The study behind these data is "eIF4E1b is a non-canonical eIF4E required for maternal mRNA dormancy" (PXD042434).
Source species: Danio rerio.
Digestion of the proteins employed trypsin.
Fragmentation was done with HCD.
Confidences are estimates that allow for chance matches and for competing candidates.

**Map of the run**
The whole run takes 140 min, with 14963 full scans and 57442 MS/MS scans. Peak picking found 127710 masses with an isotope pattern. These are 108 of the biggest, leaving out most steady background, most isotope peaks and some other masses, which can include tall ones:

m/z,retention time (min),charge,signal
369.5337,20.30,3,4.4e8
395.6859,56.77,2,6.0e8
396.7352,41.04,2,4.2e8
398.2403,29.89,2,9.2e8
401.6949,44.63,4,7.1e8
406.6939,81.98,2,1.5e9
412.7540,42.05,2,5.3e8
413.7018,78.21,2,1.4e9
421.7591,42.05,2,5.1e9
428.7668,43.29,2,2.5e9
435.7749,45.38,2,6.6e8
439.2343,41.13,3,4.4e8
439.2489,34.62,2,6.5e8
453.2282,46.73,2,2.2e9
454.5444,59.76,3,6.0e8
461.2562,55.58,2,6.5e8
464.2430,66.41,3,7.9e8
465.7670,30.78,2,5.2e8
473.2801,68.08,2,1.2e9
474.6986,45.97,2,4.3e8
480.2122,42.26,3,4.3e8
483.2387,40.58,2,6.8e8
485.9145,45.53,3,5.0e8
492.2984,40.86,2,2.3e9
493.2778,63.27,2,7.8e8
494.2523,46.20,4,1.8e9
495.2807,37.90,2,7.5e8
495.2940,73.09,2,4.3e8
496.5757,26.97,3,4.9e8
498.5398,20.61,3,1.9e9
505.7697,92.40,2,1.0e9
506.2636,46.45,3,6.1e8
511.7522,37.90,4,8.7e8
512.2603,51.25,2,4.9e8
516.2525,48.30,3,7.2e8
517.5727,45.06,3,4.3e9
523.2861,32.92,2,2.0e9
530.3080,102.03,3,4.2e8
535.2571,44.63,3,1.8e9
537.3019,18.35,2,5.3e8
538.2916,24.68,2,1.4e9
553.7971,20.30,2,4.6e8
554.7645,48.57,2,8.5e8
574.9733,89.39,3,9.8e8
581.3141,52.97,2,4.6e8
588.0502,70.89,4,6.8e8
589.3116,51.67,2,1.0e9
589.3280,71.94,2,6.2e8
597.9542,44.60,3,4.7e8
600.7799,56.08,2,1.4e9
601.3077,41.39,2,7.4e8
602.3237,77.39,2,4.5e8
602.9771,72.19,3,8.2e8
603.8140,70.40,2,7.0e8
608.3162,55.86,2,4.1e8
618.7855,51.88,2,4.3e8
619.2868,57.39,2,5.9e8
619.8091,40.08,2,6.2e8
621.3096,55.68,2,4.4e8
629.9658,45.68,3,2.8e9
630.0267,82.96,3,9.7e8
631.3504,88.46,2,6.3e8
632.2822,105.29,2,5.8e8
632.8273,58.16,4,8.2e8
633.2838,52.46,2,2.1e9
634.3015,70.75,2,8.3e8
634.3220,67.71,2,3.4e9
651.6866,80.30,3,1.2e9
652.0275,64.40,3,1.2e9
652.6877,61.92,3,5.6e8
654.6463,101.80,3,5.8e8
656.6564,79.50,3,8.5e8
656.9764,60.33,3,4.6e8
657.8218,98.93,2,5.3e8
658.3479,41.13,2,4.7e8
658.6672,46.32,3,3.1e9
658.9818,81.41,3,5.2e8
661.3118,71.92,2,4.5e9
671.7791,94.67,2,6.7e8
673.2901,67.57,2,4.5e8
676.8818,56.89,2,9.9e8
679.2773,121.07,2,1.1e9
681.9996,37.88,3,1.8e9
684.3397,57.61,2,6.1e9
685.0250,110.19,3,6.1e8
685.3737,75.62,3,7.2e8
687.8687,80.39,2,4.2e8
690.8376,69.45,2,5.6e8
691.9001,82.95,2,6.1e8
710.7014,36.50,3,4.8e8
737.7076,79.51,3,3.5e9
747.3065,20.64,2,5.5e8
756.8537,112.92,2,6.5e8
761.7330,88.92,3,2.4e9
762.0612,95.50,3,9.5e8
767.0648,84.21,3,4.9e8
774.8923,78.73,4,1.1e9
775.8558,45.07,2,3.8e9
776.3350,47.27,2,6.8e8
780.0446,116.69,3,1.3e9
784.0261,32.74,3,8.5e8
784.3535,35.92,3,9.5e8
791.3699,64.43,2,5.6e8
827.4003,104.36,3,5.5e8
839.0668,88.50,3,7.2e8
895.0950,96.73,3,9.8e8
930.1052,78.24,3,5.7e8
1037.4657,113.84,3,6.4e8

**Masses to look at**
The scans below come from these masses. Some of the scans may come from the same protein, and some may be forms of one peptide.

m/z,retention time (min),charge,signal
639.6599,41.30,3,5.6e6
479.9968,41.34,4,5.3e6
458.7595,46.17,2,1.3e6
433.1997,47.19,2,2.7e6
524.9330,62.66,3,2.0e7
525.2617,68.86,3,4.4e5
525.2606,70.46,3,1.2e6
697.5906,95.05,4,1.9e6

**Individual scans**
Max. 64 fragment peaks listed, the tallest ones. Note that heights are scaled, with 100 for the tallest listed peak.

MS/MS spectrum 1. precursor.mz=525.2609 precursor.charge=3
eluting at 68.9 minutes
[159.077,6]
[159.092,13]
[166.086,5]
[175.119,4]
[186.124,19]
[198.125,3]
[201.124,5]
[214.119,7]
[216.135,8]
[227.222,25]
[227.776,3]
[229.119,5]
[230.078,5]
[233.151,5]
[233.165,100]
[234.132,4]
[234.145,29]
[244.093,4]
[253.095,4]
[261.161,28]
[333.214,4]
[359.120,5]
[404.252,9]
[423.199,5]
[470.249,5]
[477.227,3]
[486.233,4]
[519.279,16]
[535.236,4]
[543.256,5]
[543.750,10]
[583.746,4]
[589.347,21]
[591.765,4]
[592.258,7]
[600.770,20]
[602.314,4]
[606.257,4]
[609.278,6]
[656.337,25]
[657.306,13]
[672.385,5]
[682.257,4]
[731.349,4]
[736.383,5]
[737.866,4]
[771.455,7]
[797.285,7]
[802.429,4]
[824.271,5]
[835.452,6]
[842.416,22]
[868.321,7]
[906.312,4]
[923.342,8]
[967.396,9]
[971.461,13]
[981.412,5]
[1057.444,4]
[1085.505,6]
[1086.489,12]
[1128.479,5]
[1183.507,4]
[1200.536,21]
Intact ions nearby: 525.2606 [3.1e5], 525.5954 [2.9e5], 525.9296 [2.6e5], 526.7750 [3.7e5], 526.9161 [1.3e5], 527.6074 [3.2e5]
Possible identities:
1. IFINN[Deamidated]EWHDAVSK (60%)
2. IFIN[Deamidated]NEWHDAVSK (40%)
Peak identities (first sequence): 159.09 -> imm W, 216.14 -> y2-H2O, 230.08 -> int(NN[Deamidated]), 233.17 -> a2, 234.15 -> y2, 253.10 -> int(HD), 261.16 -> b2, 333.21 -> y3, 359.12 -> int(NN[Deamidated]E), 404.25 -> y4, 423.20 -> int(HDAV), 477.23 -> y8-H2O 2+, 486.23 -> y8 2+, 519.28 -> y5, 535.24 -> y9-NH3 2+, 543.75 -> y9 2+, 591.77 -> y10-H2O 2+, 592.26 -> y10-NH3 2+, 600.77 -> y10 2+, 656.34 -> y6, 657.31 -> y11 2+, 842.42 -> y7, 971.46 -> y8, 1086.49 -> y9, 1183.51 -> y10-NH3, 1200.54 -> y10

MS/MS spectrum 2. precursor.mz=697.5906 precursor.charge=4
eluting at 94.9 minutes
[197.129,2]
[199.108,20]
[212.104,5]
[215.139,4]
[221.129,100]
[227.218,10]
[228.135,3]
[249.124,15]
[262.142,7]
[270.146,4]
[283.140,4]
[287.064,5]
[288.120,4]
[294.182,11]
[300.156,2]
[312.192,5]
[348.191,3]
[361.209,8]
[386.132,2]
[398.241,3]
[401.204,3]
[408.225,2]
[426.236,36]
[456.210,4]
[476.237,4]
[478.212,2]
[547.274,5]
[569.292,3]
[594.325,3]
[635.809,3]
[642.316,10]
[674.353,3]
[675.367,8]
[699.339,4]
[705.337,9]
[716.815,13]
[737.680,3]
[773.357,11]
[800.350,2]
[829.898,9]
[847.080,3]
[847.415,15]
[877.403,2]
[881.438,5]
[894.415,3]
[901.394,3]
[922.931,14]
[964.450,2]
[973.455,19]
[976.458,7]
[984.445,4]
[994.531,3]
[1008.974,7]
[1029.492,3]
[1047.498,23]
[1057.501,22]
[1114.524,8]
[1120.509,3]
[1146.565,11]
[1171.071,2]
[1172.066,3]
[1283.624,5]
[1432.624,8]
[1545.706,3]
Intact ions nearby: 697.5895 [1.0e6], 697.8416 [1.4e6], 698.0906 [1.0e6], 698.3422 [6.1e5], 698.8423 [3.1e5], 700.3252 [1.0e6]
Possible identities:
1. TFPTINPATGEIIC[+45.9877]HVAEGDKADVDK (90%)
Peak identities: 197.13 -> int(TI-H2O), 199.11 -> int(PT), 212.10 -> int(NP), 215.14 -> int(TI), 221.13 -> a2, 228.14 -> int(IN), 249.12 -> b2, 262.14 -> y2, 270.15 -> int(PAT), 283.14 -> y8 3+, 287.06 -> int(C[+45.9877]H), 288.12 -> int(TGE), 294.18 -> int(PTI-H2O), 300.16 -> int(GEI), 312.19 -> int(PTI), 361.21 -> y3, 386.13 -> int(C[+45.9877]HV), 401.20 -> int(TGEI), 426.24 -> int(PTIN), 456.21 -> int(PATGE), 476.24 -> y4, 478.21 -> y13 3+, 547.27 -> y5, 569.29 -> int(PATGEI), 594.33 -> int(PTINPA), 642.32 -> y12 2+, 674.35 -> b6, 675.37 -> y6, 705.34 -> y20 3+, 716.82 -> y13 2+, 773.36 -> y14 2+, 829.90 -> y15 2+, 847.08 -> y24 3+, 847.42 -> y8, 894.42 -> y16 2+, 922.93 -> y17 2+, 964.45 -> y18-H2O 2+, 973.46 -> y18 2+, 976.46 -> y9, 1008.97 -> y19 2+, 1029.49 -> y10-H2O, 1047.50 -> y10, 1057.50 -> y20 2+, 1114.52 -> y21 2+, 1146.57 -> y11, 1171.07 -> y22 2+, 1283.62 -> y12, 1432.62 -> y13, 1545.71 -> y14

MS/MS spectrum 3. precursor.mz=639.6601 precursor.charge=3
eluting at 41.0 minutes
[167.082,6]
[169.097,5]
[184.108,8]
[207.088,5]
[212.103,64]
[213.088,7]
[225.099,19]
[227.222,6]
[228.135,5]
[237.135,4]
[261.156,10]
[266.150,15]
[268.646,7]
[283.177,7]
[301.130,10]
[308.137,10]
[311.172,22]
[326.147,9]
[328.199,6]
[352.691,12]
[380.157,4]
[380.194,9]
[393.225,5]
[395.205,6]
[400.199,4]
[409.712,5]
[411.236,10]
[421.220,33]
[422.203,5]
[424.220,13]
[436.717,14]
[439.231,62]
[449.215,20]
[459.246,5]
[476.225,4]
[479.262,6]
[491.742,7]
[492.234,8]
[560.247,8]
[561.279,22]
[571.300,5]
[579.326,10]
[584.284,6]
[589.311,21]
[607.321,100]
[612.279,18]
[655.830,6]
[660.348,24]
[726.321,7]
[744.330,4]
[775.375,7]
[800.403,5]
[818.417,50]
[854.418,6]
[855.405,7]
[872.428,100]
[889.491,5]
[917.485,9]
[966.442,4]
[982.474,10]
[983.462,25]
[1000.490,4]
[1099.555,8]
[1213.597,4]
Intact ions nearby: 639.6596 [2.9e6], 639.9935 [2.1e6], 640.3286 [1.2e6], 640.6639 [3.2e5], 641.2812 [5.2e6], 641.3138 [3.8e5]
Possible identities:
1. HSTIPAPNVQPDVHYNK (99%)
Peak identities: 169.10 -> int(PA), 184.11 -> int(PN-CO), 207.09 -> b2-H2O, 212.10 -> int(PN), 213.09 -> int(PD), 225.10 -> b2, 228.14 -> int(VQ), 237.14 -> int(VH), 261.16 -> y2, 266.15 -> int(PAP), 268.65 -> b5 2+, 301.13 -> int(HY), 308.14 -> b3-H2O, 311.17 -> int(PNV), 326.15 -> b3, 352.69 -> b7 2+, 380.19 -> int(PAPN), 400.20 -> int(VHY), 409.71 -> b8 2+, 411.24 -> a4, 421.22 -> b4-H2O, 424.22 -> y3, 436.72 -> y7 2+, 439.23 -> b4, 449.22 -> int(PDVH), 459.25 -> b9 2+, 479.26 -> int(PAPNV), 491.74 -> y8-H2O 2+, 492.23 -> y8-NH3 2+, 561.28 -> y4, 579.33 -> a6, 589.31 -> b6-H2O, 607.32 -> b6, 612.28 -> int(PDVHY), 655.83 -> y11 2+, 660.35 -> y5, 726.32 -> int(PDVHYN), 775.38 -> y6, 800.40 -> b8-H2O, 818.42 -> b8, 854.42 -> y7-H2O, 855.41 -> y7-NH3, 872.43 -> y7, 889.49 -> a9, 917.49 -> b9, 982.47 -> y8-H2O, 983.46 -> y8-NH3, 1000.49 -> y8, 1099.56 -> y9, 1213.60 -> y10

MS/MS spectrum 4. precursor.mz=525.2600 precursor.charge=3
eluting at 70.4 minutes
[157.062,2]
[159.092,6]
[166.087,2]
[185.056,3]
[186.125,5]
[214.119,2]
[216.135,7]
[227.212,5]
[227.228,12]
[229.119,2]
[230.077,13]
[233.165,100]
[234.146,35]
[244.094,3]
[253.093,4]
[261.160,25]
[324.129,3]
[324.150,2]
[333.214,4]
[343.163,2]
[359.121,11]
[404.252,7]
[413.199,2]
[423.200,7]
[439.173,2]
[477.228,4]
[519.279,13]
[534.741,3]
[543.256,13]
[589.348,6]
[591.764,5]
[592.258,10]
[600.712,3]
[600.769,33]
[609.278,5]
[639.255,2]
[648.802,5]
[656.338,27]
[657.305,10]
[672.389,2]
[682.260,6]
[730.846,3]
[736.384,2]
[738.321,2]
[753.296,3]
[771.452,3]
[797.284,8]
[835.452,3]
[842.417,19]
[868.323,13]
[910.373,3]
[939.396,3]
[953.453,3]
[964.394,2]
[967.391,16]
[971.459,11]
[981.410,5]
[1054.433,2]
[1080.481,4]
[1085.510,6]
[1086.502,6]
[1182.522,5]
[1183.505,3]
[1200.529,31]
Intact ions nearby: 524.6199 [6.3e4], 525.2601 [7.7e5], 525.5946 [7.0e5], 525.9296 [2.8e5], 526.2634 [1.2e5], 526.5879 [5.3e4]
Possible identities:
1. IFIN[Deamidated]NEWHDAVSK (95%)
Peak identities: 159.09 -> imm W, 216.14 -> y2-H2O, 229.12 -> int(IN[Deamidated]), 230.08 -> int(N[Deamidated]N), 233.17 -> a2, 234.15 -> y2, 244.09 -> int(NE), 253.09 -> int(HD), 261.16 -> b2, 324.13 -> int(HDA), 333.21 -> y3, 343.16 -> int(IN[Deamidated]N), 359.12 -> int(N[Deamidated]NE), 404.25 -> y4, 413.20 -> y7-NH3 2+, 423.20 -> int(HDAV), 439.17 -> int(WHD), 477.23 -> y8-H2O 2+, 519.28 -> y5, 534.74 -> y9-NH3 2+, 543.26 -> y9 2+, 591.76 -> y10-H2O 2+, 592.26 -> y10-NH3 2+, 600.77 -> y10 2+, 648.80 -> y11-NH3 2+, 656.34 -> y6, 657.31 -> y11 2+, 730.85 -> y12 2+, 842.42 -> y7, 953.45 -> y8-H2O, 971.46 -> y8, 1085.51 -> y9, 1182.52 -> y10-H2O, 1183.51 -> y10-NH3, 1200.53 -> y10

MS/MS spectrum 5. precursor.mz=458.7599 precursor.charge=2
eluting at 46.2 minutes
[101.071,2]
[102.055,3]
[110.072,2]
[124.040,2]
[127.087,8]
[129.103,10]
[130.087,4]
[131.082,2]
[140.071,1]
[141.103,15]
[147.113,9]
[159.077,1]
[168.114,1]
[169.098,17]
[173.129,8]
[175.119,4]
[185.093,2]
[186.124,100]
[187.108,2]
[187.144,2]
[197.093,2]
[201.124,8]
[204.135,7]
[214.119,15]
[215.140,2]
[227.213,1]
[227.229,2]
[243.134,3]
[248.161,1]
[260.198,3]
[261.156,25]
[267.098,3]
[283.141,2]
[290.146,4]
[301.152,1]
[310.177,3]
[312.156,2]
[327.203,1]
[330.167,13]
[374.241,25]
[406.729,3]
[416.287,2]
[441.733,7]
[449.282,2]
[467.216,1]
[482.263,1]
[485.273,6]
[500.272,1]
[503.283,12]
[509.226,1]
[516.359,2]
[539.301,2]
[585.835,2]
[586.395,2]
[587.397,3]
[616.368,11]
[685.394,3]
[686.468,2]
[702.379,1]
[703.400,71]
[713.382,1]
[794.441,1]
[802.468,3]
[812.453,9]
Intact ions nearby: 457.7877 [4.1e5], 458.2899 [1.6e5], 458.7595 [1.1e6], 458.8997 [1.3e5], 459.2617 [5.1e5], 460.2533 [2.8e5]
Possible identities:
1. NVSLELGGK (99%)
Peak identities: 102.06 -> imm E, 129.10 -> y1-H2O, 130.09 -> y1-NH3, 147.11 -> y1, 173.13 -> int(SL-CO), 186.12 -> a2, 187.11 -> y2-NH3, 197.09 -> b2-NH3, 201.12 -> int(SL), 204.14 -> y2, 214.12 -> b2, 215.14 -> int(LE-CO), 243.13 -> int(LE), 261.16 -> y3, 283.14 -> b3-H2O, 301.15 -> b3, 312.16 -> int(SLE-H2O), 330.17 -> int(SLE), 374.24 -> y4, 485.27 -> y5-H2O, 503.28 -> y5, 616.37 -> y6, 685.39 -> y7-H2O, 703.40 -> y7, 713.38 -> b7, 802.47 -> y8

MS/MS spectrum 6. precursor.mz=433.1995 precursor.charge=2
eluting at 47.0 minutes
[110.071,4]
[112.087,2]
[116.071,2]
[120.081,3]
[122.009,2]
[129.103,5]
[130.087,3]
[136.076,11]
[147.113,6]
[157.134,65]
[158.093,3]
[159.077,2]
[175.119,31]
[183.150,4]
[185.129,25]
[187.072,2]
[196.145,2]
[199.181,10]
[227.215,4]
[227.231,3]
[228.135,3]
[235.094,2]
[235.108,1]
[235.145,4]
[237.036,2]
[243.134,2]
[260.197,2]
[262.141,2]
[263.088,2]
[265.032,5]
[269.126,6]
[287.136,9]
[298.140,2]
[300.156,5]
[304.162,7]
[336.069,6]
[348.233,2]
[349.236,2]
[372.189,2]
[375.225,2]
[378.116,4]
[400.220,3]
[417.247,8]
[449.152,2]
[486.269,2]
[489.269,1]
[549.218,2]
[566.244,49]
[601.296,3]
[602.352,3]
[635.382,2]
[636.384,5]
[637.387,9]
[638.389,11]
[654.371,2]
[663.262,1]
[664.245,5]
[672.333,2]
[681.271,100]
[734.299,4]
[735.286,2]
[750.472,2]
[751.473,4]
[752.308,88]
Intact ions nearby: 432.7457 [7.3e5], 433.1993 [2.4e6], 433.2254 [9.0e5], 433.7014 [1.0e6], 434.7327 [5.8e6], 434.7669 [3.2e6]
Possible identities:
1. LADC[+45.9877]IER (90%)
Peak identities: 112.09 -> imm R-NH3, 157.13 -> a2, 158.09 -> y1-NH3, 159.08 -> int(AD-CO), 175.12 -> y1, 185.13 -> b2, 187.07 -> int(AD), 235.09 -> int(C[+45.9877]I-CO), 237.04 -> int(DC[+45.9877]-CO), 243.13 -> int(IE), 263.09 -> int(C[+45.9877]I), 265.03 -> int(DC[+45.9877]), 287.14 -> y2-NH3, 300.16 -> b3, 304.16 -> y2, 336.07 -> int(ADC[+45.9877]), 378.12 -> int(DC[+45.9877]I), 400.22 -> y3-NH3, 417.25 -> y3, 449.15 -> b4, 549.22 -> y4-NH3, 566.24 -> y4, 663.26 -> y5-H2O, 664.25 -> y5-NH3, 681.27 -> y5, 734.30 -> y6-H2O, 735.29 -> y6-NH3, 752.31 -> y6

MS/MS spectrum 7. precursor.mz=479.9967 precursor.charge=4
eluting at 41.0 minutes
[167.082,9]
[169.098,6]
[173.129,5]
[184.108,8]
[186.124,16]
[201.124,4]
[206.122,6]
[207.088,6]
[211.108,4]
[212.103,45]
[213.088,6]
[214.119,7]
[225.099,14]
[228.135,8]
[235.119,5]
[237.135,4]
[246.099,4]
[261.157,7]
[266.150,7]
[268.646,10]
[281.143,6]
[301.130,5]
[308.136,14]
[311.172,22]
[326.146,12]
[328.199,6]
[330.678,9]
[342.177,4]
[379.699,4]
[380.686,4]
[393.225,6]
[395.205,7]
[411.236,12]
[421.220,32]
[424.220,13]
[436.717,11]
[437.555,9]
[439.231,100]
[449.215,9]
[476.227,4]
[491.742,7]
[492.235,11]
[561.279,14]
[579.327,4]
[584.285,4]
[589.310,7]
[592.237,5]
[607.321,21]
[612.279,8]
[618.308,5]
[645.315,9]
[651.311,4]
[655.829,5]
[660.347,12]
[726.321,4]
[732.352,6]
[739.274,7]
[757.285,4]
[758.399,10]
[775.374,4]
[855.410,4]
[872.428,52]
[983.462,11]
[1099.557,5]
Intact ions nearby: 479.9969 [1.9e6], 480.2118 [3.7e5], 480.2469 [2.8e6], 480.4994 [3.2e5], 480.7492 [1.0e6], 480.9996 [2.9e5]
The same neutral mass as scan 3, in a different charge state and at about the same time. The peaks in common include scan 3's y3, y4, y5, y6, y7, y7 2+, y9 and y11 2+.
Possible identities:
1. HSTIPAPNVQPDVHYNK (99%)
Peak identities: 169.10 -> int(PA), 184.11 -> int(PN-CO), 186.12 -> int(NV-CO), 207.09 -> b2-H2O, 212.10 -> int(PN), 213.09 -> int(PD), 214.12 -> int(NV), 225.10 -> b2, 228.14 -> int(VQ), 237.14 -> int(VH), 261.16 -> y2, 266.15 -> int(PAP), 268.65 -> b5 2+, 281.14 -> y4 2+, 301.13 -> int(HY), 308.14 -> b3-H2O, 311.17 -> int(PNV), 326.15 -> b3, 330.68 -> y5 2+, 342.18 -> int(NVQ), 411.24 -> a4, 421.22 -> b4-H2O, 424.22 -> y3, 436.72 -> y7 2+, 437.56 -> y11 3+, 439.23 -> b4, 449.22 -> int(PDVH), 491.74 -> y8-H2O 2+, 492.24 -> y8-NH3 2+, 561.28 -> y4, 579.33 -> a6, 589.31 -> b6-H2O, 607.32 -> b6, 612.28 -> int(PDVHY), 651.31 -> int(PNVQPD), 655.83 -> y11 2+, 660.35 -> y5, 726.32 -> int(PDVHYN), 775.37 -> y6, 872.43 -> y7, 983.46 -> y8-NH3, 1099.56 -> y9

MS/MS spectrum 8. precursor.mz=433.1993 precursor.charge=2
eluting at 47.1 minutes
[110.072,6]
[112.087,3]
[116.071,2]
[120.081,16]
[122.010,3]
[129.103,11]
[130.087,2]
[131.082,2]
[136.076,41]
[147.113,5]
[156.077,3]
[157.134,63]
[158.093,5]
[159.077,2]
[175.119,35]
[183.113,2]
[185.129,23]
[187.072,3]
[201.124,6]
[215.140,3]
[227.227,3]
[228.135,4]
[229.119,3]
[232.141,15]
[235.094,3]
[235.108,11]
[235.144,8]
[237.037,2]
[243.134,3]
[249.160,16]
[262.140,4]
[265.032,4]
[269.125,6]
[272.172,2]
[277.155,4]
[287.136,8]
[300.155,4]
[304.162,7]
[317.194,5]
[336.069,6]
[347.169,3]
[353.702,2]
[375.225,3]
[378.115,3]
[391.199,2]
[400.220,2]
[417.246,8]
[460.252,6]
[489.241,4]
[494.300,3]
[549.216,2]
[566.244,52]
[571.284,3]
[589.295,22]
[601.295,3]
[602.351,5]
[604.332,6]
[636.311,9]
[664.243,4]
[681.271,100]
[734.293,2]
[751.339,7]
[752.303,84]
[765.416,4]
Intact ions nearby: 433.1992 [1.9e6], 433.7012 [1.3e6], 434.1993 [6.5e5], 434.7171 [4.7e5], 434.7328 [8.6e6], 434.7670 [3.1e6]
The same precursor as scan 6 and at about the same time. Shared peaks include that scan's b2, b3, y1, y2, y3, y4, y5 and y6.
Possible identities:
1. LADC[+45.9877]IER (90%)
Peak identities: 112.09 -> imm R-NH3, 157.13 -> a2, 158.09 -> y1-NH3, 159.08 -> int(AD-CO), 175.12 -> y1, 185.13 -> b2, 187.07 -> int(AD), 215.14 -> int(IE-CO), 237.04 -> int(DC[+45.9877]-CO), 243.13 -> int(IE), 265.03 -> int(DC[+45.9877]), 287.14 -> y2-NH3, 300.16 -> b3, 304.16 -> y2, 336.07 -> int(ADC[+45.9877]), 378.12 -> int(DC[+45.9877]I), 400.22 -> y3-NH3, 417.25 -> y3, 549.22 -> y4-NH3, 566.24 -> y4, 664.24 -> y5-NH3, 681.27 -> y5, 734.29 -> y6-H2O, 752.30 -> y6

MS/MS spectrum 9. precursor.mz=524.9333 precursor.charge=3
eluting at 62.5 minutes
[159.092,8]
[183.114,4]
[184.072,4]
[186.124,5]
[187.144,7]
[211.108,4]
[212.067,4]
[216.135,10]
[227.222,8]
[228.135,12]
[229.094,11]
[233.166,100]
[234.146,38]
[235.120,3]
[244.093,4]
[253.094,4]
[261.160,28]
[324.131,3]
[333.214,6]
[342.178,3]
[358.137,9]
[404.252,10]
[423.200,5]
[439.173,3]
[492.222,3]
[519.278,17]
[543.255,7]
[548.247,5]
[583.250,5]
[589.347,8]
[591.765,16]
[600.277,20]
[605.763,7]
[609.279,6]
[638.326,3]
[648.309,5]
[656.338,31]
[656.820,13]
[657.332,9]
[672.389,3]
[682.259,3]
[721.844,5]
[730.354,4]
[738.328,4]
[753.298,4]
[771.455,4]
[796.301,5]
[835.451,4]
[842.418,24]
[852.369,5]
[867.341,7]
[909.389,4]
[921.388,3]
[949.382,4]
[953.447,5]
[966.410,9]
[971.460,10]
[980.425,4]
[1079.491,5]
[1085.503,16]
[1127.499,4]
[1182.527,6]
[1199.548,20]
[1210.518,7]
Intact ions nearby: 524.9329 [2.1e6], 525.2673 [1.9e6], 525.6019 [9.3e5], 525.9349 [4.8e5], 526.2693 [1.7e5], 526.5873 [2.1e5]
Compared with scan 4, the neutral mass is about 0.98 Da lighter. Shared peaks include scan 4's y3, y4, y5, y6, y7, y8, y9 and y9 2+. Shifted by that mass, divided by the ion's charge: scan 4's y10 to 1199.55, y10 2+ to 600.28, y11 2+ to 656.82, y12 2+ to 730.35.
Possible identities:
1. IFINNEWHDAVSK (99%)
Peak identities: 159.09 -> imm W, 216.14 -> y2-H2O, 228.14 -> int(IN), 229.09 -> int(NN), 233.17 -> a2, 234.15 -> y2, 244.09 -> int(NE), 253.09 -> int(HD), 261.16 -> b2, 324.13 -> int(HDA), 333.21 -> y3, 342.18 -> int(INN), 358.14 -> int(NNE), 404.25 -> y4, 423.20 -> int(HDAV), 439.17 -> int(WHD), 519.28 -> y5, 543.26 -> y9 2+, 591.77 -> y10-NH3 2+, 600.28 -> y10 2+, 638.33 -> y6-H2O, 648.31 -> y11-NH3 2+, 656.34 -> y6, 656.82 -> y11 2+, 721.84 -> y12-NH3 2+, 730.35 -> y12 2+, 842.42 -> y7, 953.45 -> y8-H2O, 971.46 -> y8, 1085.50 -> y9, 1182.53 -> y10-NH3, 1199.55 -> y10

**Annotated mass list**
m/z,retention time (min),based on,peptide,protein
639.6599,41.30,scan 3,HSTIPAPNVQPDVHYNK,aldh2.2
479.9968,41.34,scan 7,HSTIPAPNVQPDVHYNK,aldh2.2
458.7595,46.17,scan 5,NVSLELGGK,a variant or close relative of aldh2.2
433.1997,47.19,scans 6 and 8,LADC[+45.9877]IER,aldh2.2
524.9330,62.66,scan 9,IFINNEWHDAVSK,aldh2.2
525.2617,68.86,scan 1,IFINN[Deamidated]EWHDAVSK (site uncertain),aldh2.2
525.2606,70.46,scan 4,IFIN[Deamidated]NEWHDAVSK,aldh2.2
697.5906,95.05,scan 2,TFPTINPATGEIIC[+45.9877]HVAEGDKADVDK,aldh2.2

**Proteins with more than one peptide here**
- Scans 1, 2, 3, 4, 5, 6, 7, 8 and 9: 5 peptides of aldehyde dehydrogenase (NAD(+)) (aldh2.2, Q6TH48) or of its close relatives.